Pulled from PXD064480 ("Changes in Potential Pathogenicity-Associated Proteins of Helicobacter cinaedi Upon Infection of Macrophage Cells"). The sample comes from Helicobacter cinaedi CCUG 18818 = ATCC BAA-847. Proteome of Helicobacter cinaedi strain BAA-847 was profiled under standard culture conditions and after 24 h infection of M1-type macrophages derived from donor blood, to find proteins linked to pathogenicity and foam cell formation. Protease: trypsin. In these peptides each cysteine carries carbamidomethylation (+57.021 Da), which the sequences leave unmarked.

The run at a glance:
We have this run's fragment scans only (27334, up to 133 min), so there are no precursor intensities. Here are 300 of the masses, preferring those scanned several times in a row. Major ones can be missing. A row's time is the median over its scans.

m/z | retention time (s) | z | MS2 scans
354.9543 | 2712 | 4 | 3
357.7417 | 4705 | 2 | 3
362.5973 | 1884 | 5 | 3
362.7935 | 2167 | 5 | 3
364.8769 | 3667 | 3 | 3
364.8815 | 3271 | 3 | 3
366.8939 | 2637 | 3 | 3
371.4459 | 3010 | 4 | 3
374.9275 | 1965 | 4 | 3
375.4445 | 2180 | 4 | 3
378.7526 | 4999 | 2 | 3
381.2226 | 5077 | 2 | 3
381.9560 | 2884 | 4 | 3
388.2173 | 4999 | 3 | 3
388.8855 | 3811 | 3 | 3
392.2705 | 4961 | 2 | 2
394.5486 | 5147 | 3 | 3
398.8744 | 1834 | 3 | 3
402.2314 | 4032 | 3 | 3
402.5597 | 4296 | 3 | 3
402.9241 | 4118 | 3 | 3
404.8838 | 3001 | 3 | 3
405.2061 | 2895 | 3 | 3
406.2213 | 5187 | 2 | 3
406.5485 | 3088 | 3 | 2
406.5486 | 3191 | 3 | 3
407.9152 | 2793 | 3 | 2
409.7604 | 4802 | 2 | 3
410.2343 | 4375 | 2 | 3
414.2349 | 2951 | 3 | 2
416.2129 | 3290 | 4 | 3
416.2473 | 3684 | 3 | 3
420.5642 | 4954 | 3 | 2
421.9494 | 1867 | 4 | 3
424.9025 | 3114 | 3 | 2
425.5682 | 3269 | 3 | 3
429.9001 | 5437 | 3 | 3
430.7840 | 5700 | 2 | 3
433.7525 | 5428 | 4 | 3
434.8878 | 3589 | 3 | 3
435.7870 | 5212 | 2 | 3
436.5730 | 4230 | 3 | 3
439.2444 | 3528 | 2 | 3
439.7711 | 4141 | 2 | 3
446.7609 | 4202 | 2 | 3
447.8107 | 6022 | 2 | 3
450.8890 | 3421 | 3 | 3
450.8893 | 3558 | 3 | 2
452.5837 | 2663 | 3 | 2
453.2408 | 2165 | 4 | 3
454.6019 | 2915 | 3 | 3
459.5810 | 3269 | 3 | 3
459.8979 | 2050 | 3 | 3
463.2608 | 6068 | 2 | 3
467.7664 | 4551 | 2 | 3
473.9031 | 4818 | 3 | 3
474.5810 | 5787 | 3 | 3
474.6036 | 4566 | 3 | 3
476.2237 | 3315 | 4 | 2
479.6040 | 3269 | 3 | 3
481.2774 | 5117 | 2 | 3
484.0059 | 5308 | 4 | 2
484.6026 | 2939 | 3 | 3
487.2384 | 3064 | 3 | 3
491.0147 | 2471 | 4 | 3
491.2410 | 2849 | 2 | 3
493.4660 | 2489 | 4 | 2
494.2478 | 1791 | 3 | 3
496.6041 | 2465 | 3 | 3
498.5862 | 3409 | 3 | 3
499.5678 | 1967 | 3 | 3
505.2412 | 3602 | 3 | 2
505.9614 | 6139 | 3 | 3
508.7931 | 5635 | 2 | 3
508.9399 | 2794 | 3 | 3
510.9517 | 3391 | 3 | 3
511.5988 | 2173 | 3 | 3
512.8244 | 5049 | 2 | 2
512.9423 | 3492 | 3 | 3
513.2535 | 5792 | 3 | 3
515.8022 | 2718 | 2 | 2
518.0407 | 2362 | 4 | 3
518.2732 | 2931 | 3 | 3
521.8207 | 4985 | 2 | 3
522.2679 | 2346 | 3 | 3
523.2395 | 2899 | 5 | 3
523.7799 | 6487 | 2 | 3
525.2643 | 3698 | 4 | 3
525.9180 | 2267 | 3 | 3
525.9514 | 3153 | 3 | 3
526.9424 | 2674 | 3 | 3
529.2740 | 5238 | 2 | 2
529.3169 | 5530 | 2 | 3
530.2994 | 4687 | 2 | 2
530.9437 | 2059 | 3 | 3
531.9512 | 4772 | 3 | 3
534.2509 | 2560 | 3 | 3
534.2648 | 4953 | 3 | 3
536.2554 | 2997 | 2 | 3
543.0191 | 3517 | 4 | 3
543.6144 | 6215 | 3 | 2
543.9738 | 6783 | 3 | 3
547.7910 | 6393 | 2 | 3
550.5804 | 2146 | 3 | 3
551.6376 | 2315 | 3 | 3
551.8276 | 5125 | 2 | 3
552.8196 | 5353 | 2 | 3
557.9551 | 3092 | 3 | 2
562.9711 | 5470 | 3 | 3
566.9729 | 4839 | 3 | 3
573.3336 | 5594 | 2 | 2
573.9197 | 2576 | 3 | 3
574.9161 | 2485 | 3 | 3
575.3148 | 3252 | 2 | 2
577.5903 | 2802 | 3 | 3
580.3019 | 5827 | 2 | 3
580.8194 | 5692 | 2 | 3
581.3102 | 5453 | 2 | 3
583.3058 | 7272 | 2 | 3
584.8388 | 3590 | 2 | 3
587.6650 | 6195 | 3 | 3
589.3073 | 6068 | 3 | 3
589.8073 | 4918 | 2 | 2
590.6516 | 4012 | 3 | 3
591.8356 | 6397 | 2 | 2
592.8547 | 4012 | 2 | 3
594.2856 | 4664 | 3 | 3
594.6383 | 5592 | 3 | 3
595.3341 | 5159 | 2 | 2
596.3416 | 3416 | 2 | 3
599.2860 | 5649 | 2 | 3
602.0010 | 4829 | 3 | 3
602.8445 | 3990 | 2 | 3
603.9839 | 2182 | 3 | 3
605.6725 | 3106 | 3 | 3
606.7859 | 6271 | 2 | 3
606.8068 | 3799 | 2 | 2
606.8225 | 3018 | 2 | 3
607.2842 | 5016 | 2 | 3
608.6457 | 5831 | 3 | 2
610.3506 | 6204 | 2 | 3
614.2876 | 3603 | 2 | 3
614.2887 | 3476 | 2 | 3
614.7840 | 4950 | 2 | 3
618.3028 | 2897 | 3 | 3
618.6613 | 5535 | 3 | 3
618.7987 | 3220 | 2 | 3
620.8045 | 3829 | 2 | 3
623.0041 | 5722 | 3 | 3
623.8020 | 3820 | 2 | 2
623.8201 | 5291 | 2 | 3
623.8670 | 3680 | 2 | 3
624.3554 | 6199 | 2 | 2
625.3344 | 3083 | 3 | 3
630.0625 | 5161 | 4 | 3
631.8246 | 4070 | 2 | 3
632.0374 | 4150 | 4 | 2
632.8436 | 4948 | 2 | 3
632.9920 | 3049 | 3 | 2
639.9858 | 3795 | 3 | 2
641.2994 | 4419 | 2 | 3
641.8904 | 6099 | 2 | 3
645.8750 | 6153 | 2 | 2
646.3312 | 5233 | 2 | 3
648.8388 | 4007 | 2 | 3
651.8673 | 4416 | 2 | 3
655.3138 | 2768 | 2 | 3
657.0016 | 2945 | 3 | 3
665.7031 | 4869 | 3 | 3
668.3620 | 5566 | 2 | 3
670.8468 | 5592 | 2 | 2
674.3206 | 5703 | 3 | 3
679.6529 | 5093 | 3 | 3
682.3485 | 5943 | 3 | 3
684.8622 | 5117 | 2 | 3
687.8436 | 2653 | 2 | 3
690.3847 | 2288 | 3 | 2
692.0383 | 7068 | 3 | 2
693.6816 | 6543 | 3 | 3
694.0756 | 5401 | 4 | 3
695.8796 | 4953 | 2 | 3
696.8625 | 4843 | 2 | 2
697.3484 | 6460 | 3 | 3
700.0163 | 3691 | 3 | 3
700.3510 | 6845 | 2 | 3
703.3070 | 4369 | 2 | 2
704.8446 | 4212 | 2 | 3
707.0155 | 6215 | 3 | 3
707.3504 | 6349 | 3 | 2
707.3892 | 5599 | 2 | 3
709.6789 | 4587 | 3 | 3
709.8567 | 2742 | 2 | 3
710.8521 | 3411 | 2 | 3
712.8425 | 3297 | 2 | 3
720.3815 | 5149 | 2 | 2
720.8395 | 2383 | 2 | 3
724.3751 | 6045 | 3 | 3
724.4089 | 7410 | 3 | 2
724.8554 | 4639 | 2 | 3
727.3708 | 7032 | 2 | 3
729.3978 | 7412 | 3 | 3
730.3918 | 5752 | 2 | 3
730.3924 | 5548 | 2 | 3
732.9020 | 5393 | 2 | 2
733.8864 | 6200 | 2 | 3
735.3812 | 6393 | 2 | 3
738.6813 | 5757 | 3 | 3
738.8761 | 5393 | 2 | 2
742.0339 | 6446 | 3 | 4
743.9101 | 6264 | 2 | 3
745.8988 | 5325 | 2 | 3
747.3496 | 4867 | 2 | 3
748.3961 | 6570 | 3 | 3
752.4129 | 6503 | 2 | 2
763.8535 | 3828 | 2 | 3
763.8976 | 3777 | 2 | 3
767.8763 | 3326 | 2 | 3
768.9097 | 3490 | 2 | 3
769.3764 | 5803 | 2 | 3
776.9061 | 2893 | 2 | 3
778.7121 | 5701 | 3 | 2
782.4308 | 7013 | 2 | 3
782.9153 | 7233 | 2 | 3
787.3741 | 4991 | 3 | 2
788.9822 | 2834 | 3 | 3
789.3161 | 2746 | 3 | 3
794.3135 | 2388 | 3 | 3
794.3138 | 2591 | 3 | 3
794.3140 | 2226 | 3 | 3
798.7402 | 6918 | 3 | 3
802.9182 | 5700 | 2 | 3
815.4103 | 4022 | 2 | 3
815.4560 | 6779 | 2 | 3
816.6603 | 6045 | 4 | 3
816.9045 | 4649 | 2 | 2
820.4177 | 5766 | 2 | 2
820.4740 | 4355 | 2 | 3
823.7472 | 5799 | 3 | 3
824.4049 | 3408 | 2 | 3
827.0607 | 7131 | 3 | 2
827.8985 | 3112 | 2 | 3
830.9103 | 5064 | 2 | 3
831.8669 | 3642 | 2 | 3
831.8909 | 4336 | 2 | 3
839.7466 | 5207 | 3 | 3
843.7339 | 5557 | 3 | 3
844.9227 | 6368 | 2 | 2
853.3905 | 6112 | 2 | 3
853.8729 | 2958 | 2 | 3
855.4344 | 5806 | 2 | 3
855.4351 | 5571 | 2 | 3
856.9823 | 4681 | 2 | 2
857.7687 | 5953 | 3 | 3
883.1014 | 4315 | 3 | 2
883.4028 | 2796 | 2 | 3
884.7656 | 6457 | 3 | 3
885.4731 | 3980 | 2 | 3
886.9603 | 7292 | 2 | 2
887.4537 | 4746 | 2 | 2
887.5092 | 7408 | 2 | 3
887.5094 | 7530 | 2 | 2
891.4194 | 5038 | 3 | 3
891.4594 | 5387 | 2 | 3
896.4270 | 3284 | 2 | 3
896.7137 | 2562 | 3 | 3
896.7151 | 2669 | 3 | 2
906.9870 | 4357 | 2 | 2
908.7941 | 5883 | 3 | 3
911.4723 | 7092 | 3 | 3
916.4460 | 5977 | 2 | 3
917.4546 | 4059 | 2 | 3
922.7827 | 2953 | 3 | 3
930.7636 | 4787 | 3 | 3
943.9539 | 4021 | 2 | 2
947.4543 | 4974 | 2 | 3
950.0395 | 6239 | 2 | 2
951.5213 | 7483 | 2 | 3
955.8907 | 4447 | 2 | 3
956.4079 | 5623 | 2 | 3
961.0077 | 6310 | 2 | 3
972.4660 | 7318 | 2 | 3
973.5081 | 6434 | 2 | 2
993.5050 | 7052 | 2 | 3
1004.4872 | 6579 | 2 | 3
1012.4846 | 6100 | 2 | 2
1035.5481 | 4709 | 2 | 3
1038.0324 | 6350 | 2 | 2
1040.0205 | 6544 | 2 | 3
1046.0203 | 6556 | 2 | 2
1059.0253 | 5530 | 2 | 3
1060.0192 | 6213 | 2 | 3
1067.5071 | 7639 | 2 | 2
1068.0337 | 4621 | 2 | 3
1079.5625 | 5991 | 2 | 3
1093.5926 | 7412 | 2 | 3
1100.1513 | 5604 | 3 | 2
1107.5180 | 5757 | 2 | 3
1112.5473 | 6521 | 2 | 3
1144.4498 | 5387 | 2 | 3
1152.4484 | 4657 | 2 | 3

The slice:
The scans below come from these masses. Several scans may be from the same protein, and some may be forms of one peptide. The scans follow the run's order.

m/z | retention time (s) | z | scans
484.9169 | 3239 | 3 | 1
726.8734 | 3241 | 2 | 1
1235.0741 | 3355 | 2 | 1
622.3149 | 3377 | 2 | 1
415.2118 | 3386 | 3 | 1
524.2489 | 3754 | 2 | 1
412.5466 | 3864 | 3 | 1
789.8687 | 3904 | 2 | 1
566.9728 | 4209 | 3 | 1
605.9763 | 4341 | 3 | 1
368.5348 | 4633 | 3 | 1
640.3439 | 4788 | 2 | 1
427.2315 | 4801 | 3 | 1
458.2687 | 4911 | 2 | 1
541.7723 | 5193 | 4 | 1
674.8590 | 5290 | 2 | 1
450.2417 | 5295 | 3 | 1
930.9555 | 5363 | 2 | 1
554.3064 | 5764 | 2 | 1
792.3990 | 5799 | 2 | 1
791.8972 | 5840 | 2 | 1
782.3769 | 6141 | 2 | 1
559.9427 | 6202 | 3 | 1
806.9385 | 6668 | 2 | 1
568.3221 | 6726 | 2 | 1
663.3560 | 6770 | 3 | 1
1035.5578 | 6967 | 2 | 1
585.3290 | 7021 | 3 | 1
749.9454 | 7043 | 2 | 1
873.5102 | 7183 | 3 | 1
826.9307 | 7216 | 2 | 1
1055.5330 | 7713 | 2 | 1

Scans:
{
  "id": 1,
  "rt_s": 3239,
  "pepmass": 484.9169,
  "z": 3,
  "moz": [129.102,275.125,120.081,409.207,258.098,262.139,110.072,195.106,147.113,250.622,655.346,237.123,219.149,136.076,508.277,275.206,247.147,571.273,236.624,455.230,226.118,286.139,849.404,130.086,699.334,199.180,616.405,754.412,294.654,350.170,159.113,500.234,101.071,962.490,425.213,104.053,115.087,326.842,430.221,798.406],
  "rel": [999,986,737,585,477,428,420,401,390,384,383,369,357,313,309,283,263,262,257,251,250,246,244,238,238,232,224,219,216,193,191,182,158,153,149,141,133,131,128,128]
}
Best hit: HHPQAQVFVFDK (very high)
Protein: ADP-L-glycero-D-manno-heptose-6-epimerase (rfaD, A0AAI8MLG1)
Interpreted peaks: 147.113 (y1 +K); 262.139 (y2 +D); 409.207 (y3 +F); 508.277 (y4 +V); 655.346 (y5 +F); 754.412 (y6 +V); 275.125 (b2 +HH); 500.234 (b4 +PQ); 250.622 (b4^2+); 571.273 (b5 +A); 286.139 (b5^2+); 699.334 (b6 +Q); 350.170 (b6^2+); 798.406 (b7 +V); 129.102 (y1-H2O); 130.086 (y1-NH3); 226.118 (int. PQ); 425.213 (int. PQAQ); 101.071 (imm(Q)); 110.072 (imm(H)); 120.081 (imm(F))

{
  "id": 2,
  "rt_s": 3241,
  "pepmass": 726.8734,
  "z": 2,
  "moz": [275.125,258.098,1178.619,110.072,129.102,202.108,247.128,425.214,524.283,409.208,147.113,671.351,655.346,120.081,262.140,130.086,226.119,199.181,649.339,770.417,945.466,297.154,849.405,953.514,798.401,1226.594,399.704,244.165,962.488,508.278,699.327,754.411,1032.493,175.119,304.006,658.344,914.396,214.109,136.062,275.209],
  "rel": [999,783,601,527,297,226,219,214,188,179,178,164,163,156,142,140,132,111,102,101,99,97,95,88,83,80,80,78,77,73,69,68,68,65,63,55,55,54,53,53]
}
Same neutral mass as scan 1, in a different charge state and at about the same time. Shared peaks include that scan's b6, b7, y1, y2, y3, y4, y5 and y6.
Best hit: HHPQAQVFVFDK (very high)
Protein: ADP-L-glycero-D-manno-heptose-6-epimerase (rfaD, A0AAI8MLG1)
Interpreted peaks: 147.113 (y1 +K); 262.140 (y2 +D); 409.208 (y3 +F); 508.278 (y4 +V); 655.346 (y5 +F); 754.411 (y6 +V); 953.514 (y8 +AQ); 1178.619 (y10 +PQ); 658.344 (y11^2+ +H); 275.125 (b2 +HH); 699.327 (b6); 798.401 (b7 +V); 399.704 (b7^2+); 945.466 (b8 +F); 129.102 (y1-H2O); 130.086 (y1-NH3); 649.339 (y11-H2O^2+); 247.128 (a2); 226.119 (int. PQ); 297.154 (int. PQA); 425.214 (int. PQAQ); 524.283 (int. PQAQV); 671.351 (int. PQAQVF); 110.072 (imm(H)); 120.081 (imm(F))

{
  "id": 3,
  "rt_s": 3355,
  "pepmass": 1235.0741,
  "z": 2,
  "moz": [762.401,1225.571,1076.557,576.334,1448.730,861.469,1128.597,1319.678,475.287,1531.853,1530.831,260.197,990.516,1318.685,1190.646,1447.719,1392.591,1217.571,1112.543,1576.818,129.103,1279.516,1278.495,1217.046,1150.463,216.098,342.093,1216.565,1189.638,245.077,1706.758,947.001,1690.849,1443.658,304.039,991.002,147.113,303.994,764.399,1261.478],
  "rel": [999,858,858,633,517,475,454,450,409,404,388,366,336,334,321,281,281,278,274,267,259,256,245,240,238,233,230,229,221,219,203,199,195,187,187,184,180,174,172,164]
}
Best hit: no reliable match

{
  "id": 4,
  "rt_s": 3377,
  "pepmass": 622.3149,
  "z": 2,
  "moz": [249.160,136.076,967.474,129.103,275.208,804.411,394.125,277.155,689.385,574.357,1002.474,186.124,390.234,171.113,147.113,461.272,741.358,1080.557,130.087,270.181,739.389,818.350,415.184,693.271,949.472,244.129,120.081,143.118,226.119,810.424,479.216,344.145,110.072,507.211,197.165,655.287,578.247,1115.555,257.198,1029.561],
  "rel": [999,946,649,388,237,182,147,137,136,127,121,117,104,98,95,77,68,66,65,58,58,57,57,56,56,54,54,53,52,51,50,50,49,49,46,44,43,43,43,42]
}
Best hit: YIYDDLADKK (very high)
Protein: ADP-L-glycero-D-manno-heptose-6-epimerase (rfaD, A0AAI8MLG1)
Interpreted peaks: 147.113 (y1 +K); 275.208 (y2 +K); 390.234 (y3 +D); 461.272 (y4 +A); 574.357 (y5 +L); 689.385 (y6 +D); 804.411 (y7 +D); 967.474 (y8 +Y); 1080.557 (y9 +I); 277.155 (b2 +YI); 129.103 (y1-H2O); 130.087 (y1-NH3); 257.198 (y2-H2O); 949.472 (y8-H2O); 249.160 (a2); 244.129 (int. DK); 344.145 (int. DDL); 394.125 (int. YDD); 415.184 (int. DDLA); 507.211 (int. IYDD); 136.076 (imm(Y))

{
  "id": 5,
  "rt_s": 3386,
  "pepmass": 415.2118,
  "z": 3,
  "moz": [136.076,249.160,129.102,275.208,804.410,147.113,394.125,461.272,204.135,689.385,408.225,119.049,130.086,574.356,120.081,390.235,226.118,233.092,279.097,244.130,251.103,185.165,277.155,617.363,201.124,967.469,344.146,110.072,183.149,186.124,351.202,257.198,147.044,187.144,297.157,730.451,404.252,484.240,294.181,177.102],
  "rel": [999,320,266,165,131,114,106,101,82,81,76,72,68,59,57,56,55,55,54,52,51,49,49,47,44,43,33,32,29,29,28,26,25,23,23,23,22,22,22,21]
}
The same neutral mass as scan 4, in a different charge state and at about the same time. Recurring here: that scan's y1, y2, y3, y4, y5, y6, y7 and y8.
Best hit: YIYDDLADKK (very high)
Protein: ADP-L-glycero-D-manno-heptose-6-epimerase (rfaD, A0AAI8MLG1)
Interpreted peaks: 147.113 (y1 +K); 275.208 (y2 +K); 390.235 (y3 +D); 461.272 (y4 +A); 574.356 (y5 +L); 689.385 (y6 +D); 804.410 (y7 +D); 967.469 (y8 +Y); 484.240 (y8^2+); 277.155 (b2 +YI); 129.102 (y1-H2O); 130.086 (y1-NH3); 257.198 (y2-H2O); 249.160 (a2); 244.130 (int. DK); 251.103 (int. YD-CO); 279.097 (int. YD); 344.146 (int. DDL); 394.125 (int. YDD); 136.076 (imm(Y))

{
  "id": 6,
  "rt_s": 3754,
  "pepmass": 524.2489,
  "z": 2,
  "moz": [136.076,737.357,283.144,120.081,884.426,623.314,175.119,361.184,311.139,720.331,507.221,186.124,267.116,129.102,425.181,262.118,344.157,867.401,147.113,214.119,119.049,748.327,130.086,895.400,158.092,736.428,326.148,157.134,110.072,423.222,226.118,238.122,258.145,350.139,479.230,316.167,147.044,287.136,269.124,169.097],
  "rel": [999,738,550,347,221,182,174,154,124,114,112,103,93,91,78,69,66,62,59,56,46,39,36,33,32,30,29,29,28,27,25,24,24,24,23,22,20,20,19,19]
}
Best hit: YFNVYGER (very high)
Protein: ADP-L-glycero-D-manno-heptose-6-epimerase (rfaD, A0AAI8MLG1)
Interpreted peaks: 175.119 (y1 +R); 361.184 (y3 +GE); 623.314 (y5 +VY); 737.357 (y6 +N); 884.426 (y7 +F); 311.139 (b2 +YF); 425.181 (b3 +N); 158.092 (y1-NH3); 287.136 (y2-NH3); 344.157 (y3-NH3); 720.331 (y6-NH3); 867.401 (y7-NH3); 507.221 (b4-NH3); 283.144 (a2); 186.124 (int. NV-CO); 214.119 (int. NV); 262.118 (int. FN); 120.081 (imm(F)); 136.076 (imm(Y))

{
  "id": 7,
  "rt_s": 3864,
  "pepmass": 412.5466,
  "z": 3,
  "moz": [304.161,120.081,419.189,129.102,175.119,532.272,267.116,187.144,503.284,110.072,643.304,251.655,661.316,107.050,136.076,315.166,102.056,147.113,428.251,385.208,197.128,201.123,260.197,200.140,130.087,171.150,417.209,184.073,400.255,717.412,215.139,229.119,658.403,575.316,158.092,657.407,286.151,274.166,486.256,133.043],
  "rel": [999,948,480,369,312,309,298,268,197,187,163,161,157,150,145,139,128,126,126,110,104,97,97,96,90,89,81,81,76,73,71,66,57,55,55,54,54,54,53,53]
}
Best hit: AKDIFEIDER (very high)
Protein: Uncharacterized protein (HCBAA847_1534, A0AAI8MNY2)
Interpreted peaks: 175.119 (y1 +R); 304.161 (y2 +E); 419.189 (y3 +D); 532.272 (y4 +I); 661.316 (y5 +E); 200.140 (b2 +AK); 315.166 (b3 +D); 428.251 (b4 +I); 575.316 (b5 +F); 158.092 (y1-NH3); 286.151 (y2-H2O); 643.304 (y5-H2O); 400.255 (a4); 201.123 (int. DI-CO); 229.119 (int. DI); 503.284 (int. IFEI); 102.056 (imm(E)); 120.081 (imm(F))

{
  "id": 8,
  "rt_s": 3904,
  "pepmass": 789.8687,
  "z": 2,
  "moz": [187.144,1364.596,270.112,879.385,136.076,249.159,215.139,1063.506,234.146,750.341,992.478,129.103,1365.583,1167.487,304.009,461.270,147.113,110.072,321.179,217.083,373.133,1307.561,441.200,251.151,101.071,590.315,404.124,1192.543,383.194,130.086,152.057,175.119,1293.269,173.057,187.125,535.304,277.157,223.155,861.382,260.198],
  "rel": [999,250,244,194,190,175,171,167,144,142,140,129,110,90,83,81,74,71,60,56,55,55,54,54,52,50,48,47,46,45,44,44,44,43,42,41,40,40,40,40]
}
Best hit: no reliable match

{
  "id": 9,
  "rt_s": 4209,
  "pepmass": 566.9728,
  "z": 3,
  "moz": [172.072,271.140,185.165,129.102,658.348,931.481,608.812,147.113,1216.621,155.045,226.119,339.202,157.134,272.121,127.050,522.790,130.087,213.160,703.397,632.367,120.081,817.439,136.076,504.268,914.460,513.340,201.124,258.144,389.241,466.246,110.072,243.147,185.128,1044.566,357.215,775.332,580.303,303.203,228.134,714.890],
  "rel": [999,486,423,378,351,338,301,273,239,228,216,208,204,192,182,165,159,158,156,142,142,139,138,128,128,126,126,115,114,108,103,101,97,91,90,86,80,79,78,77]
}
Best hit: GNVIVGDINNAKDLEK (very high)
Protein: ADP-L-glycero-D-manno-heptose-6-epimerase (rfaD, A0AAI8MLG1)
Interpreted peaks: 147.113 (y1 +K); 389.241 (y3 +LE); 504.268 (y4 +D); 632.367 (y5 +K); 703.397 (y6 +A); 817.439 (y7 +N); 931.481 (y8 +N); 466.246 (y8^2+); 1044.566 (y9 +I); 522.790 (y9^2+); 580.303 (y10^2+ +D); 1216.621 (y11 +G); 608.812 (y11^2+); 658.348 (y12^2+ +V); 714.890 (y13^2+ +I); 172.072 (b2 +GN); 271.140 (b3 +V); 129.102 (y1-H2O); 130.087 (y1-NH3); 258.144 (y2-H2O); 914.460 (y8-NH3); 155.045 (b2-NH3); 243.147 (a3); 185.165 (int. VI-CO); 213.160 (int. VI); 228.134 (int. IN); 357.215 (int. KDL)

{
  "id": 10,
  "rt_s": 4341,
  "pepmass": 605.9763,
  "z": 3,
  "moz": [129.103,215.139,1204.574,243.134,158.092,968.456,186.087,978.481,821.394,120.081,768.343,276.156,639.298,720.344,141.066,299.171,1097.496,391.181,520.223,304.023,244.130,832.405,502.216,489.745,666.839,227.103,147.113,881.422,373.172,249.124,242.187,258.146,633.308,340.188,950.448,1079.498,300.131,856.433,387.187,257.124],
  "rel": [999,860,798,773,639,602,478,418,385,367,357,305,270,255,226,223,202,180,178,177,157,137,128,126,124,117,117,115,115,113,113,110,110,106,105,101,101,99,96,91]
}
Best hit: NANALKPEPLESFEEK (very high)
Protein: Pyruvate carboxylase subunit B (pycB, A0AAI8MM39)
Interpreted peaks: 147.113 (y1 +K); 276.156 (y2 +E); 639.298 (y5 +SFE); 768.343 (y6 +E); 881.422 (y7 +L); 978.481 (y8 +P); 489.745 (y8^2+); 1204.574 (y10 +PE); 666.839 (y11^2+ +K); 186.087 (b2 +NA); 300.131 (b3 +N); 129.103 (y1-H2O); 258.146 (y2-H2O); 387.187 (y3-H2O); 158.092 (a2); 215.139 (int. LE-CO); 227.103 (int. PE); 242.187 (int. LK); 243.134 (int. LE); 257.124 (int. ANA); 299.171 (int. NAL); 340.188 (int. EPL); 120.081 (imm(F))

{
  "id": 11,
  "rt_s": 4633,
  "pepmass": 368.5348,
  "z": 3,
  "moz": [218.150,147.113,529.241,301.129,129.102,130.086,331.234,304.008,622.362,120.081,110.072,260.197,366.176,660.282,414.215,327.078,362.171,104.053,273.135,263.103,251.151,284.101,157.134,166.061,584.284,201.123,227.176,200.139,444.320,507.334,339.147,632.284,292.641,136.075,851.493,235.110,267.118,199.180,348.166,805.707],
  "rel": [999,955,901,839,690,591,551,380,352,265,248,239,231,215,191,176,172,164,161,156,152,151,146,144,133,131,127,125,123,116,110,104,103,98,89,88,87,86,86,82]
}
Best hit: YHLDMLIAK (very high)
Protein: ExbB/TolQ family biopolymer transport protein (HCBAA847_1316, A0AAI8QH98)
Interpreted peaks: 147.113 (y1 +K); 218.150 (y2 +A); 331.234 (y3 +I); 444.320 (y4 +L); 301.129 (b2 +YH); 414.215 (b3 +L); 529.241 (b4 +D); 660.282 (b5 +M); 129.102 (y1-H2O); 130.086 (y1-NH3); 200.139 (y2-H2O); 201.123 (y2-NH3); 273.135 (a2); 632.284 (a5); 199.180 (int. LI-CO); 227.176 (int. LI); 251.151 (int. HL); 366.176 (int. HLD); 104.053 (imm(M)); 110.072 (imm(H)); 136.075 (imm(Y))

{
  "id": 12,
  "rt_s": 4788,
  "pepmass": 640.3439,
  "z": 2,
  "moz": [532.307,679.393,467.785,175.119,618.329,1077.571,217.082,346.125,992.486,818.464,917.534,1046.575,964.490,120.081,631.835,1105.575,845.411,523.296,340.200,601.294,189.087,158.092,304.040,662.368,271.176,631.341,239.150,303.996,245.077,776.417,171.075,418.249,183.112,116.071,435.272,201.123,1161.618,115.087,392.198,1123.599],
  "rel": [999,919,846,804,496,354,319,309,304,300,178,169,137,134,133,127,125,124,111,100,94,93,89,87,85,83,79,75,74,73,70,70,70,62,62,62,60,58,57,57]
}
Best hit: TDEVRPFFIR (very high)
Protein: Pyruvate carboxylase subunit B (pycB, A0AAI8MM39)
Interpreted peaks: 175.119 (y1 +R); 435.272 (y3 +FI); 679.393 (y5 +PF); 340.200 (y5^2+); 418.249 (y6^2+ +R); 467.785 (y7^2+ +V); 532.307 (y8^2+ +E); 217.082 (b2 +TD); 346.125 (b3 +E); 601.294 (b5 +VR); 845.411 (b7 +PF); 992.486 (b8 +F); 1105.575 (b9 +I); 158.092 (y1-NH3); 271.176 (y2-NH3); 662.368 (y5-NH3); 818.464 (y6-NH3); 917.534 (y7-NH3); 1046.575 (y8-NH3); 523.296 (y8-H2O^2+); 189.087 (a2); 964.490 (a8); 1077.571 (a9); 631.341 (precursor-H2O^2+); 631.835 (precursor-NH3^2+); 245.077 (int. DE); 392.198 (int. PFF); 120.081 (imm(F))

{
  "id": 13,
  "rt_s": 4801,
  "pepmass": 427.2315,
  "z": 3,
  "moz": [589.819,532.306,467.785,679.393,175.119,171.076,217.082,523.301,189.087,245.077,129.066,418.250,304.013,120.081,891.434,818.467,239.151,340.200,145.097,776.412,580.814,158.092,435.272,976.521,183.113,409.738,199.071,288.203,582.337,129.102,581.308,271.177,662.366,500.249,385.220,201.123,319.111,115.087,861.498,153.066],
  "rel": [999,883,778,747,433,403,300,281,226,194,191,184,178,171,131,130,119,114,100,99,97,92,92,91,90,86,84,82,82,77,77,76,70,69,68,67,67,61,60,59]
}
Same neutral mass as scan 12, in a different charge state and at about the same time. Shared peaks include that scan's b2, y1, y3, y5, y5^2+, y6^2+, y7^2+ and y8^2+.
Best hit: TDEVRPFFIR (very high)
Protein: Pyruvate carboxylase subunit B (pycB, A0AAI8MM39)
Interpreted peaks: 175.119 (y1 +R); 288.203 (y2 +I); 435.272 (y3 +F); 582.337 (y4 +F); 679.393 (y5 +P); 340.200 (y5^2+); 418.250 (y6^2+ +R); 467.785 (y7^2+ +V); 532.306 (y8^2+ +E); 589.819 (y9^2+ +D); 217.082 (b2 +TD); 158.092 (y1-NH3); 271.177 (y2-NH3); 662.366 (y5-NH3); 818.467 (y6-NH3); 409.738 (y6-NH3^2+); 523.301 (y8-H2O^2+); 580.814 (y9-H2O^2+); 581.308 (y9-NH3^2+); 199.071 (b2-H2O); 189.087 (a2); 245.077 (int. DE); 385.220 (int. EVR); 500.249 (int. DEVR); 120.081 (imm(F))

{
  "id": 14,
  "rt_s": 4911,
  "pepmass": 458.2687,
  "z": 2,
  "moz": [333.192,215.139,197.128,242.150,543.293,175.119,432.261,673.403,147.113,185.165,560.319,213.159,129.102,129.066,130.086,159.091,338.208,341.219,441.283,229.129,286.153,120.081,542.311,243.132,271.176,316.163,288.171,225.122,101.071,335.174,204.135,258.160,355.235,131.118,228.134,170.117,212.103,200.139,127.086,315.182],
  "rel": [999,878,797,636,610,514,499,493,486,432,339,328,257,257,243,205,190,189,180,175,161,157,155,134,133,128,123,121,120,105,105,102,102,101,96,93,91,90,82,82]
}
Best hit: EILQVWK (very high)
Protein: ExbB/TolQ family biopolymer transport protein (HCBAA847_1316, A0AAI8QH98)
Interpreted peaks: 147.113 (y1 +K); 333.192 (y2 +W); 432.261 (y3 +V); 560.319 (y4 +Q); 673.403 (y5 +L); 243.132 (b2 +EI); 129.102 (y1-H2O); 130.086 (y1-NH3); 315.182 (y2-H2O); 316.163 (y2-NH3); 542.311 (y4-H2O); 543.293 (y4-NH3); 225.122 (b2-H2O); 338.208 (b3-H2O); 215.139 (a2); 200.139 (int. QV-CO); 228.134 (int. QV); 242.150 (int. LQ); 258.160 (int. VW-CO); 286.153 (int. VW); 341.219 (int. LQV); 355.235 (int. ILQ); 101.071 (imm(Q)); 159.091 (imm(W))

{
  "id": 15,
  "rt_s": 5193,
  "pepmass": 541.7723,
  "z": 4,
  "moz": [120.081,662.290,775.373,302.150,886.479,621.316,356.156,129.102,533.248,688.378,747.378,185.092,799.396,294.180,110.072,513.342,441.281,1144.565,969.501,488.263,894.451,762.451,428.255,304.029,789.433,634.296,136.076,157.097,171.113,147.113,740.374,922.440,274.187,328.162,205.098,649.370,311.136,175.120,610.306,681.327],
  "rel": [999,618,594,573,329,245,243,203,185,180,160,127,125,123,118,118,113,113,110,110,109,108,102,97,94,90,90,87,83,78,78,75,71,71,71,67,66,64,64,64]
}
Best hit: FRNDELFPSGNPTSLGHFK selected as M+1 (very high)
Protein: ADP-L-glycero-D-manno-heptose-6-epimerase (rfaD, A0AAI8MLG1)
Interpreted peaks: 147.113 (y1 +K); 294.180 (y2 +F); 488.263 (y4 +GH); 688.378 (y6 +SL); 789.433 (y7 +T); 886.479 (y8 +P); 1144.565 (y11 +SGN); 621.316 (y12^2+ +P); 533.248 (b4); 662.290 (b5 +E); 775.373 (b6 +L); 922.440 (b7 +F); 129.102 (y1-H2O); 634.296 (a5); 747.378 (a6); 894.451 (a7); 157.097 (int. PS-CO); 171.113 (int. LG); 185.092 (int. PS); 356.156 (int. PSGN); 110.072 (imm(H)); 120.081 (imm(F))

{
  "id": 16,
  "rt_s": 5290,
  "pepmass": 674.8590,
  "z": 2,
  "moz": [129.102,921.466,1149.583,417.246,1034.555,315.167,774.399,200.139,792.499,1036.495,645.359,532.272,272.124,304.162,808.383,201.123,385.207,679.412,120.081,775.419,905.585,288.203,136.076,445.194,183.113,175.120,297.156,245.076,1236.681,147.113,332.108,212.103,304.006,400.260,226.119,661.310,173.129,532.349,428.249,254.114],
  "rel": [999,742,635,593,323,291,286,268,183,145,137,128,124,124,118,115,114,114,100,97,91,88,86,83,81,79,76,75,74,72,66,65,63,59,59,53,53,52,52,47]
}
Against scan 7, the neutral mass is about 113.09 Da heavier. Recurring here: scan 7's b2, b3 and b4. Shifted by that mass: scan 7's y1 to 288.203 (y2 here), y2 to 417.246 (y3 here), y3 to 532.272 (y4 here), y4 to 645.359 (y5 here), y5 to 774.399 (y6 here).
Best hit: AKDIFEIDERI (very high)
Protein: Uncharacterized protein (HCBAA847_1534, A0AAI8MNY2)
Interpreted peaks: 288.203 (y2 +RI); 417.246 (y3 +E); 532.272 (y4 +D); 645.359 (y5 +I); 774.399 (y6 +E); 921.466 (y7 +F); 1034.555 (y8 +I); 1149.583 (y9 +D); 200.139 (b2 +AK); 315.167 (b3 +D); 428.249 (b4 +I); 183.113 (b2-NH3); 297.156 (b3-H2O); 245.076 (int. DE); 120.081 (imm(F))
Probable co-eluting peptide: LSDEILFGSLKK [z=2] - 147.113 (y1); 201.123 (b2); 445.194 (b4); 532.349 (y5); 679.412 (y6); 792.499 (y7); 905.585 (y8); 1236.681 (y11)

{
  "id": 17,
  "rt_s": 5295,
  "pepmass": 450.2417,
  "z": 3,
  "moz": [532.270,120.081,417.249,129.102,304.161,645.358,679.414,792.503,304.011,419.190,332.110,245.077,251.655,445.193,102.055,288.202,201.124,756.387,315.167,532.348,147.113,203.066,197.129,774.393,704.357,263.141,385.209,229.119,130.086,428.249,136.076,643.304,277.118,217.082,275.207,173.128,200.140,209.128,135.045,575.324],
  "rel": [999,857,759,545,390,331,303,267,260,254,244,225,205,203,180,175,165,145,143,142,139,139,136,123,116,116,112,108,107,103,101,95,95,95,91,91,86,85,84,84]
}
Same neutral mass as scan 16, at another charge and at about the same time. The peaks in common include that scan's b2, b3, b4, y2, y3, y4, y5 and y6.
Best hit: AKDIFEIDERI (very high)
Protein: Uncharacterized protein (HCBAA847_1534, A0AAI8MNY2)
Interpreted peaks: 288.202 (y2 +RI); 417.249 (y3 +E); 209.128 (y3^2+); 532.270 (y4 +D); 645.358 (y5 +I); 774.393 (y6 +E); 200.140 (b2 +AK); 315.167 (b3 +D); 428.249 (b4 +I); 575.324 (b5 +F); 704.357 (b6 +E); 756.387 (y6-H2O); 217.082 (int. DE-CO); 229.119 (int. DI); 245.077 (int. DE); 277.118 (int. FE); 102.055 (imm(E)); 120.081 (imm(F))
Probable co-eluting peptide: LSDEILFGSLKK [z=3] - 147.113 (y1); 201.124 (b2); 275.207 (y2); 445.193 (b4); 532.348 (y5); 679.414 (y6); 792.503 (y7)

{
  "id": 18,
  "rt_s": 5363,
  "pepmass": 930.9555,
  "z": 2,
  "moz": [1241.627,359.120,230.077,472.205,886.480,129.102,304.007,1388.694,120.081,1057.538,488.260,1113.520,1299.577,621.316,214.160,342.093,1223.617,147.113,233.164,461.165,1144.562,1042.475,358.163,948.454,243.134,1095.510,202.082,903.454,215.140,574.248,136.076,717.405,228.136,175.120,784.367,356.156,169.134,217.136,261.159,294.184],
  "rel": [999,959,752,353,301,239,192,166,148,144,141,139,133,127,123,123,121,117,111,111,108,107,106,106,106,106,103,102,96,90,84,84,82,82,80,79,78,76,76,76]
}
Best hit: NDELFPSGNPTSLGHFK selected as M+1 (very high)
Protein: ADP-L-glycero-D-manno-heptose-6-epimerase (rfaD, A0AAI8MLG1)
Interpreted peaks: 147.113 (y1 +K); 294.184 (y2 +F); 488.260 (y4 +GH); 886.480 (y8); 1057.538 (y10 +GN); 1144.562 (y11 +S); 1241.627 (y12 +P); 621.316 (y12^2+); 1388.694 (y13 +F); 230.077 (b2 +ND); 359.120 (b3 +E); 472.205 (b4 +L); 129.102 (y1-H2O); 1223.617 (y12-H2O); 342.093 (b3-NH3); 202.082 (a2); 215.140 (int. EL-CO); 233.164 (int. LF-CO); 243.134 (int. EL); 261.159 (int. LF); 356.156 (int. PSGN); 358.163 (int. DEL); 120.081 (imm(F))

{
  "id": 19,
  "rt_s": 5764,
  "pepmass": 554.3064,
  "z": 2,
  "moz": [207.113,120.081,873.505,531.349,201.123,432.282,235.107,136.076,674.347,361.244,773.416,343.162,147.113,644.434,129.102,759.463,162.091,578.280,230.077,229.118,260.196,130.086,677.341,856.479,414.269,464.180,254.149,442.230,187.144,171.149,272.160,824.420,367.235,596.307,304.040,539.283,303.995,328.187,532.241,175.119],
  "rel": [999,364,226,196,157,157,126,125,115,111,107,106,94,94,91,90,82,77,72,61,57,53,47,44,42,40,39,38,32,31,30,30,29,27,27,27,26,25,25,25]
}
Best hit: SFNDIVATLK (very high)
Protein: ADP-L-glycero-D-manno-heptose-6-epimerase (rfaD, A0AAI8MLG1)
Interpreted peaks: 147.113 (y1 +K); 260.196 (y2 +L); 361.244 (y3 +T); 432.282 (y4 +A); 531.349 (y5 +V); 644.434 (y6 +I); 759.463 (y7 +D); 873.505 (y8 +N); 235.107 (b2 +SF); 464.180 (b4 +ND); 129.102 (y1-H2O); 130.086 (y1-NH3); 414.269 (y4-H2O); 856.479 (y8-NH3); 207.113 (a2); 201.123 (int. DI-CO); 229.118 (int. DI); 230.077 (int. ND); 254.149 (int. VAT-H2O); 272.160 (int. VAT); 328.187 (int. DIV); 343.162 (int. NDI); 442.230 (int. NDIV); 120.081 (imm(F))

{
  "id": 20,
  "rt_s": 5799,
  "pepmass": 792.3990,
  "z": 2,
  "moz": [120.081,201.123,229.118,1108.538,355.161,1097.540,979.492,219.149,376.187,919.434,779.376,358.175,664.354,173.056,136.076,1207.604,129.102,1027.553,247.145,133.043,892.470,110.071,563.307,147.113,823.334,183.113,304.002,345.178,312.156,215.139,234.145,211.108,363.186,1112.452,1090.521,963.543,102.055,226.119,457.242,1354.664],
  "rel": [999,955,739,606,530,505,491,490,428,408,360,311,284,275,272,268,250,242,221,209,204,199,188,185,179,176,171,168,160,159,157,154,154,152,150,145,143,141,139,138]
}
Best hit: EVFVESIDTSLESK selected as M+1 (very high)
Protein: Pyruvate carboxylase subunit B (pycB, A0AAI8MM39)
Interpreted peaks: 147.113 (y1 +K); 234.145 (y2 +S); 363.186 (y3 +E); 563.307 (y5 +SL); 664.354 (y6 +T); 779.376 (y7 +D); 892.470 (y8 +I); 979.492 (y9 +S); 1108.538 (y10 +E); 1207.604 (y11 +V); 1354.664 (y12 +F); 229.118 (b2 +EV); 376.187 (b3 +F); 919.434 (b8); 129.102 (y1-H2O); 345.178 (y3-H2O); 1090.521 (y10-H2O); 211.108 (b2-H2O); 358.175 (b3-H2O); 457.242 (b4-H2O); 102.055 (a1); 201.123 (a2); 219.149 (int. VF-CO); 247.145 (int. VF); 120.081 (imm(F))

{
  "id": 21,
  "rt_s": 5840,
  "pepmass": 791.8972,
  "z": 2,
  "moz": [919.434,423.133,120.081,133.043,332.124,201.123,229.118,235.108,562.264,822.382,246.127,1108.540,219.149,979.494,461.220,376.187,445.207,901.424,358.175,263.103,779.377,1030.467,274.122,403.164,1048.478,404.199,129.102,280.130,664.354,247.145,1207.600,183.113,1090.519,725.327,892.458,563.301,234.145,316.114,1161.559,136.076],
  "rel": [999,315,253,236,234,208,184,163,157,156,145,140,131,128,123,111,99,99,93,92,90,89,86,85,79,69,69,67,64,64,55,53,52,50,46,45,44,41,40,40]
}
Best hit: EVFVESIDTSLESK (very high)
Protein: Pyruvate carboxylase subunit B (pycB, A0AAI8MM39)
Interpreted peaks: 234.145 (y2 +SK); 563.301 (y5 +SLE); 664.354 (y6 +T); 779.377 (y7 +D); 892.458 (y8 +I); 979.494 (y9 +S); 1108.540 (y10 +E); 1207.600 (y11 +V); 229.118 (b2 +EV); 376.187 (b3 +F); 919.434 (b8); 129.102 (y1-H2O); 1090.519 (y10-H2O); 358.175 (b3-H2O); 901.424 (b8-H2O); 201.123 (a2); 219.149 (int. VF-CO); 247.145 (int. VF); 120.081 (imm(F))

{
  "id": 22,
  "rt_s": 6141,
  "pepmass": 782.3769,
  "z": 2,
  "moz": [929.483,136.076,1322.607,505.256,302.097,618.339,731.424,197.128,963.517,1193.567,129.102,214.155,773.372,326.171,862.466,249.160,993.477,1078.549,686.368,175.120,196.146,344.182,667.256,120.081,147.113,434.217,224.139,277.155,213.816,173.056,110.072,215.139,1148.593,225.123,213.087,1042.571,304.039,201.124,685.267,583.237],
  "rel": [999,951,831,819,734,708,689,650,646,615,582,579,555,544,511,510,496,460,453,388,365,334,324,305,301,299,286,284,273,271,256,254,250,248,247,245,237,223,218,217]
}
Best hit: QLEDDTMLLAMQR (very high)
Protein: UPF0763 protein HCBAA847_0150 (HCBAA847_0150, A0AAI8MKZ5)
Interpreted peaks: 175.120 (y1 +R); 434.217 (y3 +MQ); 505.256 (y4 +A); 618.339 (y5 +L); 731.424 (y6 +L); 862.466 (y7 +M); 963.517 (y8 +T); 1078.549 (y9 +D); 1193.567 (y10 +D); 1322.607 (y11 +E); 224.139 (b2-H2O); 225.123 (b2-NH3); 583.237 (b5-H2O); 685.267 (b6-NH3); 214.155 (a2); 773.372 (precursor-H2O^2+)

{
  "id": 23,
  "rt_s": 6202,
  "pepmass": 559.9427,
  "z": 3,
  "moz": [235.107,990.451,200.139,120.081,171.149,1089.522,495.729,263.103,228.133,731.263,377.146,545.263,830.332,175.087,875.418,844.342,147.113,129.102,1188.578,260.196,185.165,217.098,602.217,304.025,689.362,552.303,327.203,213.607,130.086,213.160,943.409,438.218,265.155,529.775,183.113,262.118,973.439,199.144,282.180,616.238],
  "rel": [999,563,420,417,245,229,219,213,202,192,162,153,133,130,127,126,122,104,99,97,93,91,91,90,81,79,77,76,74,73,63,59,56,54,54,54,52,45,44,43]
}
Best hit: DFNIVVN[Deamidated]GEHYEIK (very high)
Protein: Pyruvate carboxylase subunit B (pycB, A0AAI8MM39)
Interpreted peaks: 147.113 (y1 +K); 260.196 (y2 +I); 552.303 (y4 +YE); 689.362 (y5 +H); 875.418 (y7 +GE); 438.218 (y7^2+); 990.451 (y8 +N[Deamidated]); 495.729 (y8^2+); 1089.522 (y9 +V); 545.263 (y9^2+); 1188.578 (y10 +V); 263.103 (b2 +DF); 377.146 (b3 +N); 129.102 (y1-H2O); 130.086 (y1-NH3); 235.107 (a2); 171.149 (int. VV-CO); 185.165 (int. IV-CO); 199.144 (int. VV); 200.139 (int. NI-CO); 213.160 (int. IV); 228.133 (int. NI); 262.118 (int. FN); 327.203 (int. NIV); 120.081 (imm(F))

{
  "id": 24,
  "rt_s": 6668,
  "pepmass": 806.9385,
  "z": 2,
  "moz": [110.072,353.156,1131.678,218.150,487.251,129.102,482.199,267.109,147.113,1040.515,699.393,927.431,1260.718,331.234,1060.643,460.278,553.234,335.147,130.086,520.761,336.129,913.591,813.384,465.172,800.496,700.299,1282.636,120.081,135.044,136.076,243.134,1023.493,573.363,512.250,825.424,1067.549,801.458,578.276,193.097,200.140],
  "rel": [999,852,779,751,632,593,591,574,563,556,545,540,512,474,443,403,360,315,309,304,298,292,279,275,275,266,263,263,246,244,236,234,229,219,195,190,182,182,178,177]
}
Best hit: TNHEAFLNLLEIAK (very high)
Protein: ADP-L-glycero-D-manno-heptose-6-epimerase (rfaD, A0AAI8MLG1)
Interpreted peaks: 147.113 (y1 +K); 218.150 (y2 +A); 331.234 (y3 +I); 460.278 (y4 +E); 573.363 (y5 +L); 1060.643 (y9); 1131.678 (y10 +A); 1260.718 (y11 +E); 699.393 (y12^2+ +H); 353.156 (b3 +TNH); 482.199 (b4 +E); 553.234 (b5 +A); 700.299 (b6 +F); 813.384 (b7 +L); 927.431 (b8 +N); 1040.515 (b9 +L); 520.761 (b9^2+); 1282.636 (b11 +LE); 129.102 (y1-H2O); 130.086 (y1-NH3); 200.140 (y2-H2O); 335.147 (b3-H2O); 336.129 (b3-NH3); 465.172 (b4-NH3); 1023.493 (b9-NH3); 512.250 (b9-NH3^2+); 243.134 (int. LE); 267.109 (int. HE); 110.072 (imm(H)); 120.081 (imm(F))

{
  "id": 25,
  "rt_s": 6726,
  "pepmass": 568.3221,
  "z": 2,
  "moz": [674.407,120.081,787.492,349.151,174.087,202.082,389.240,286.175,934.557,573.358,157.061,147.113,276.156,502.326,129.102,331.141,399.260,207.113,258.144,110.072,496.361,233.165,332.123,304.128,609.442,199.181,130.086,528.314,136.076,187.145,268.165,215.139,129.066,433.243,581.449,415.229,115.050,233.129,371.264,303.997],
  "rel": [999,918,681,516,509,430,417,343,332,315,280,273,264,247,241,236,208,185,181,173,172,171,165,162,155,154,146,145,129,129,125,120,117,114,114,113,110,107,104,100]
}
Best hit: NSFITALLEK (very high)
Protein: ExbB/TolQ family biopolymer transport protein (HCBAA847_1316, A0AAI8QH98)
Interpreted peaks: 147.113 (y1 +K); 276.156 (y2 +E); 389.240 (y3 +L); 502.326 (y4 +L); 573.358 (y5 +A); 674.407 (y6 +T); 787.492 (y7 +I); 934.557 (y8 +F); 202.082 (b2 +NS); 349.151 (b3 +F); 129.102 (y1-H2O); 130.086 (y1-NH3); 258.144 (y2-H2O); 331.141 (b3-H2O); 332.123 (b3-NH3); 174.087 (a2); 187.145 (int. IT-CO); 215.139 (int. IT); 268.165 (int. ITA-H2O); 286.175 (int. ITA); 399.260 (int. ITAL); 433.243 (int. FITA); 120.081 (imm(F))

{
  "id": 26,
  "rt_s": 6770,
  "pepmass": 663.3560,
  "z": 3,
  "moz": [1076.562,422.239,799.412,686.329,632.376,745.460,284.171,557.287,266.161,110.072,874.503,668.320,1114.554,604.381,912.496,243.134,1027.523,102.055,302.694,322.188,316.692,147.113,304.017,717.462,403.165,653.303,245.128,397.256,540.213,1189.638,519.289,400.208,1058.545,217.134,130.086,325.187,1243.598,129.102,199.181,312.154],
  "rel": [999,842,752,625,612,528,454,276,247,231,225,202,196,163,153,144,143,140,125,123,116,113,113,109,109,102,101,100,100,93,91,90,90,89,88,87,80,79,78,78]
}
Best hit: PPLNPLLESDIIECIHK (very high)
Protein: Uncharacterized protein (HCBAA847_1534, A0AAI8MNY2)
Interpreted peaks: 147.113 (y1 +K); 284.171 (y2 +H); 397.256 (y3 +I); 557.287 (y4 +C); 686.329 (y5 +E); 799.412 (y6 +I); 400.208 (y6^2+); 912.496 (y7 +I); 1027.523 (y8 +D); 1114.554 (y9 +S); 1243.598 (y10 +E); 422.239 (b4); 519.289 (b5 +P); 632.376 (b6 +L); 745.460 (b7 +L); 874.503 (b8 +E); 1076.562 (b10 +SD); 1189.638 (b11 +I); 129.102 (y1-H2O); 130.086 (y1-NH3); 266.161 (y2-H2O); 668.320 (y5-H2O); 1058.545 (b10-H2O); 604.381 (a6); 717.462 (a7); 243.134 (int. LE); 325.187 (int. PLN); 403.165 (int. IEC); 102.055 (imm(E)); 110.072 (imm(H))

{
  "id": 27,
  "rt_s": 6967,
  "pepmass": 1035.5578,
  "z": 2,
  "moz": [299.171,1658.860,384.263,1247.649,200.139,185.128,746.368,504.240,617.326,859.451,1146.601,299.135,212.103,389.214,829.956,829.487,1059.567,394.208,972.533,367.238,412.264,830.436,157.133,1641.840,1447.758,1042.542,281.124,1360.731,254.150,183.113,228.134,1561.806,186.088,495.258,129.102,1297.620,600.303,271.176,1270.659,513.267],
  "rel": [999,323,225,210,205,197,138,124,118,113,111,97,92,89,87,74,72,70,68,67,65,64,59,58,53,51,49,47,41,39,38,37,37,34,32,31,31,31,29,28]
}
Best hit: LANIPNSITSSLLEIDNQK (very high)
Protein: Uncharacterized protein (HCBAA847_1534, A0AAI8MNY2)
Interpreted peaks: 389.214 (y3 +NQK); 504.240 (y4 +D); 617.326 (y5 +I); 746.368 (y6 +E); 859.451 (y7 +L); 972.533 (y8 +L); 1059.567 (y9 +S); 1146.601 (y10 +S); 1247.649 (y11 +T); 1360.731 (y12 +I); 1447.758 (y13 +S); 1561.806 (y14 +N); 1658.860 (y15 +P); 185.128 (b2 +LA); 299.171 (b3 +N); 129.102 (y1-H2O); 600.303 (y5-NH3); 1042.542 (y9-NH3); 1641.840 (y15-NH3); 157.133 (a2); 271.176 (a3); 186.088 (int. AN); 200.139 (int. NI-CO); 212.103 (int. PN); 228.134 (int. NI); 281.124 (int. PNS-H2O); 299.135 (int. PNS); 513.267 (int. PNSIT)

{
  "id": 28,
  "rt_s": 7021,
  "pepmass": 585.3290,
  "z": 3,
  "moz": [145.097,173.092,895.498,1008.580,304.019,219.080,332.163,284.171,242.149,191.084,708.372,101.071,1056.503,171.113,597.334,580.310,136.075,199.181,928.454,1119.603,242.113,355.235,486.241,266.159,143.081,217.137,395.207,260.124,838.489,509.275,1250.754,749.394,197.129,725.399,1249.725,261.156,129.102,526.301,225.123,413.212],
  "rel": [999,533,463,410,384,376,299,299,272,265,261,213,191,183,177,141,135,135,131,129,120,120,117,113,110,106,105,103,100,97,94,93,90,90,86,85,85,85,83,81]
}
Best hit: TASMILQLGLQALEHK selected as M+1 (very high)
Protein: ADP-L-glycero-D-manno-heptose-6-epimerase (rfaD, A0AAI8MLG1)
Interpreted peaks: 284.171 (y2 +HK); 413.212 (y3 +E); 526.301 (y4 +L); 597.334 (y5 +A); 725.399 (y6 +Q); 895.498 (y8 +GL); 1008.580 (y9 +L); 1249.725 (y11 +LQ); 173.092 (b2 +TA); 260.124 (b3 +S); 129.102 (y1-H2O); 266.159 (y2-H2O); 395.207 (y3-H2O); 509.275 (y4-NH3); 580.310 (y5-NH3); 708.372 (y6-NH3); 1119.603 (y10-NH3); 242.113 (b3-H2O); 486.241 (b5-H2O); 145.097 (a2); 171.113 (int. LG); 191.084 (int. SM-CO); 219.080 (int. SM); 242.149 (int. LQ); 332.163 (int. SMI); 355.235 (int. ILQ); 101.071 (imm(Q))

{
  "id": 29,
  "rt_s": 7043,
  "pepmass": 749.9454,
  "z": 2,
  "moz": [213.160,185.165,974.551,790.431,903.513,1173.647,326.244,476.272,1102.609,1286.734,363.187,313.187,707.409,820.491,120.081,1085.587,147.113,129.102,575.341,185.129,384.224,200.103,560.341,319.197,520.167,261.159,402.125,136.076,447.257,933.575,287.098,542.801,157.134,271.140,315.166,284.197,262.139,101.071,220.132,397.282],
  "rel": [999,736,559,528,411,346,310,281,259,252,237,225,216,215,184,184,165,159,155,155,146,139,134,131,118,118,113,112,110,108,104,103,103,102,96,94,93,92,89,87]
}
Best hit: IVLAQAISQVLTDK (moderate); IVLAQAISQVITDK (very low)
The sequence fits with Ile and with Leu.
Protein: Uncharacterized protein (HCBAA847_1534, A0AAI8MNY2)
Interpreted peaks, assuming the first: 147.113 (y1 +K); 262.139 (y2 +D); 363.187 (y3 +T); 476.272 (y4 +L); 575.341 (y5 +V); 790.431 (y7 +SQ); 903.513 (y8 +I); 974.551 (y9 +A); 1102.609 (y10 +Q); 1173.647 (y11 +A); 1286.734 (y12 +L); 213.160 (b2 +IV); 326.244 (b3 +L); 397.282 (b4 +A); 129.102 (y1-H2O); 1085.587 (y10-NH3); 542.801 (y10-H2O^2+); 185.165 (a2); 157.134 (int. LA-CO); 185.129 (int. LA); 200.103 (int. AQ); 271.140 (int. AQA); 284.197 (int. VLA); 313.187 (int. LAQ); 315.166 (int. SQV); 384.224 (int. LAQA); 101.071 (imm(Q))

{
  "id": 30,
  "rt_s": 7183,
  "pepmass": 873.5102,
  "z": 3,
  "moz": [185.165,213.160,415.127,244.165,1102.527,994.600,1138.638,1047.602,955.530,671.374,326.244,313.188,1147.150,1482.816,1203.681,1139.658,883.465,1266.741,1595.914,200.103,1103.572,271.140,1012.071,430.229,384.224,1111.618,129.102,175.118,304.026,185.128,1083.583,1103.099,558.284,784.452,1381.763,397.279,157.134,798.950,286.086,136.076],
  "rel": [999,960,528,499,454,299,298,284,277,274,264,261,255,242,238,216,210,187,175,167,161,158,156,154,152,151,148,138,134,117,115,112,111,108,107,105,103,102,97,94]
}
Best hit: IVLAQAISQVLTDKGSPLILQGEPK (very high)
Protein: Uncharacterized protein (HCBAA847_1534, A0AAI8MNY2)
Interpreted peaks: 244.165 (y2 +PK); 430.229 (y4 +GE); 558.284 (y5 +Q); 671.374 (y6 +L); 784.452 (y7 +I); 994.600 (y9 +PL); 1138.638 (y11 +GS); 1266.741 (y12 +K); 1381.763 (y13 +D); 1482.816 (y14 +T); 1595.914 (y15 +L); 955.530 (y18^2+ +SQV); 1012.071 (y19^2+ +I); 1047.602 (y20^2+ +A); 1111.618 (y21^2+ +Q); 1147.150 (y22^2+ +A); 1203.681 (y23^2+ +L); 213.160 (b2 +IV); 326.244 (b3 +L); 397.279 (b4 +A); 129.102 (y1-H2O); 271.140 (y5-NH3^2+); 384.224 (y7-NH3^2+); 1103.099 (y21-NH3^2+); 185.165 (a2); 157.134 (int. LA-CO); 185.128 (int. LA); 200.103 (int. AQ); 313.188 (int. LAQ)

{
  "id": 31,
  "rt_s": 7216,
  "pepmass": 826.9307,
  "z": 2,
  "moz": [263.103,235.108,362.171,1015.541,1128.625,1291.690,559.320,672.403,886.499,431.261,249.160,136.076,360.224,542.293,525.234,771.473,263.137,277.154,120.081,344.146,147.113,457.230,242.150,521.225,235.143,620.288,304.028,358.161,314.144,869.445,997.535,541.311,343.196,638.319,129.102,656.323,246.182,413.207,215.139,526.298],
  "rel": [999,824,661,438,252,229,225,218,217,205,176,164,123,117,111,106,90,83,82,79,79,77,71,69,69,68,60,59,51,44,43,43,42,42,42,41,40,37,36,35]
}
Best hit: DFVYIEDVIQANVK (very high)
Protein: ADP-L-glycero-D-manno-heptose-6-epimerase (rfaD, A0AAI8MLG1)
Interpreted peaks: 147.113 (y1 +K); 246.182 (y2 +V); 360.224 (y3 +N); 431.261 (y4 +A); 559.320 (y5 +Q); 672.403 (y6 +I); 771.473 (y7 +V); 886.499 (y8 +D); 1015.541 (y9 +E); 1128.625 (y10 +I); 1291.690 (y11 +Y); 263.103 (b2 +DF); 362.171 (b3 +V); 525.234 (b4 +Y); 638.319 (b5 +I); 129.102 (y1-H2O); 343.196 (y3-NH3); 542.293 (y5-NH3); 997.535 (y9-H2O); 235.108 (a2); 235.143 (int. VY-CO); 242.150 (int. IQ); 249.160 (int. YI-CO); 263.137 (int. VY); 277.154 (int. YI); 314.144 (int. QAN); 344.146 (int. EDV); 358.161 (int. IED); 457.230 (int. IEDV); 521.225 (int. YIED); 120.081 (imm(F)); 136.076 (imm(Y))

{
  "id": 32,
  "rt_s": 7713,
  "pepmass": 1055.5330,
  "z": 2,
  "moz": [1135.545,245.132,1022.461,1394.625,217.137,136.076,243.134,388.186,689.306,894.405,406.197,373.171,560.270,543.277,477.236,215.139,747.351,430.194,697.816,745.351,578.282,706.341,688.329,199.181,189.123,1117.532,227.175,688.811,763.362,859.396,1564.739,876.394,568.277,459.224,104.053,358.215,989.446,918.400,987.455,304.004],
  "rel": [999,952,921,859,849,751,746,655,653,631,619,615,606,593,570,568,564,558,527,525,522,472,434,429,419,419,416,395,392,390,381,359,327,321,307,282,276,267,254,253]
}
Best hit: EIYATQGMQIGSDVAIMLLG (very high)
Protein: Pyruvate carboxylase subunit B (pycB, A0AAI8MM39)
Interpreted peaks: 189.123 (y2 +LG); 243.134 (b2 +EI); 406.197 (b3 +Y); 477.236 (b4 +A); 578.282 (b5 +T); 706.341 (b6 +Q); 763.362 (b7 +G); 894.405 (b8 +M); 1022.461 (b9 +Q); 1135.545 (b10 +I); 1394.625 (b13 +GSD); 1564.739 (b15 +VA); 388.186 (b3-H2O); 459.224 (b4-H2O); 560.270 (b5-H2O); 688.329 (b6-H2O); 745.351 (b7-H2O); 876.394 (b8-H2O); 1117.532 (b10-H2O); 215.139 (a2); 199.181 (int. LL-CO); 217.137 (int. IM-CO); 227.175 (int. LL); 245.132 (int. IM); 358.215 (int. IML); 373.171 (int. IGSD); 104.053 (imm(M)); 136.076 (imm(Y))

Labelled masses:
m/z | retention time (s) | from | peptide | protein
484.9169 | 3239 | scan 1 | HHPQAQVFVFDK | rfaD
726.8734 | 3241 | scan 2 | HHPQAQVFVFDK | rfaD
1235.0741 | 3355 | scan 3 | unknown | -
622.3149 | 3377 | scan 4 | YIYDDLADKK | rfaD
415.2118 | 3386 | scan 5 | YIYDDLADKK | rfaD
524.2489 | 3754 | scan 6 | YFNVYGER | rfaD
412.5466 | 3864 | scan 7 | AKDIFEIDER | Uncharacterized protein (A0AAI8MNY2)
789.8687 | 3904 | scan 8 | unknown | -
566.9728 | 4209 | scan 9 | GNVIVGDINNAKDLEK | rfaD
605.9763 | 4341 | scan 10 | NANALKPEPLESFEEK | pycB
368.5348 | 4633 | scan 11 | YHLDMLIAK | ExbB/TolQ family biopolymer transport protein (A0AAI8QH98)
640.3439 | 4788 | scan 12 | TDEVRPFFIR | pycB
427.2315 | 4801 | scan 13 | TDEVRPFFIR | pycB
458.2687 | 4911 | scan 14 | EILQVWK | ExbB/TolQ family biopolymer transport protein (A0AAI8QH98)
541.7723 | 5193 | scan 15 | FRNDELFPSGNPTSLGHFK selected as M+1 | rfaD
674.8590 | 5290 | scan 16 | AKDIFEIDERI | Uncharacterized protein (A0AAI8MNY2)
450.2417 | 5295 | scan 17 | AKDIFEIDERI | Uncharacterized protein (A0AAI8MNY2)
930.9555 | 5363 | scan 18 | NDELFPSGNPTSLGHFK selected as M+1 | rfaD
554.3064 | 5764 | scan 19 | SFNDIVATLK | rfaD
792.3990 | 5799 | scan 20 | EVFVESIDTSLESK selected as M+1 | pycB
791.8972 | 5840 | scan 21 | EVFVESIDTSLESK | pycB
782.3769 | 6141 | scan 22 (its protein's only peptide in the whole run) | QLEDDTMLLAMQR | UPF0763 protein HCBAA847_0150 (A0AAI8MKZ5) (rests on one peptide)
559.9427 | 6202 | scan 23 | DFNIVVN[Deamidated]GEHYEIK | pycB
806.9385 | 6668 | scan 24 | TNHEAFLNLLEIAK | rfaD
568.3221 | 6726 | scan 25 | NSFITALLEK | ExbB/TolQ family biopolymer transport protein (A0AAI8QH98)
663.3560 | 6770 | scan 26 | PPLNPLLESDIIECIHK | Uncharacterized protein (A0AAI8MNY2)
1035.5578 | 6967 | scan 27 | LANIPNSITSSLLEIDNQK | Uncharacterized protein (A0AAI8MNY2)
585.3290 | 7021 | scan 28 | TASMILQLGLQALEHK selected as M+1 | rfaD
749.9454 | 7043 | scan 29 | IVLAQAISQVLTDK (I or L uncertain) | Uncharacterized protein (A0AAI8MNY2)
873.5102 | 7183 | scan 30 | IVLAQAISQVLTDKGSPLILQGEPK | Uncharacterized protein (A0AAI8MNY2)
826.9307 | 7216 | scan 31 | DFVYIEDVIQANVK | rfaD
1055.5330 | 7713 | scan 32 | EIYATQGMQIGSDVAIMLLG | pycB

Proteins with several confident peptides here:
- Scans 1, 2, 4, 5, 6, 9, 15, 18, 19, 24, 28 and 31: 10 peptides of ADP-L-glycero-D-manno-heptose-6-epimerase (rfaD, A0AAI8MLG1). These scans cover residues 3-12, 33-63, 70-85, 114-127, 189-196, 203-218, 231-244 and 263-272 of its 334 residues.
- Scans 7, 16, 17, 26, 27, 29 and 30: 6 peptides of Uncharacterized protein (HCBAA847_1534, A0AAI8MNY2). These scans cover residues 2-18 and 71-125 of its 125 residues.
- Scans 10, 12, 13, 20, 21, 23 and 32: 5 peptides of Pyruvate carboxylase subunit B (pycB, A0AAI8MM39). These scans cover residues 441-456, 464-477, 485-494, 501-514 and 580-599 of its 599 residues.
- Scans 11, 14 and 25: 3 peptides of ExbB/TolQ family biopolymer transport protein (HCBAA847_1316, A0AAI8QH98). These scans cover residues 49-57, 64-73 and 81-87 of its 187 residues.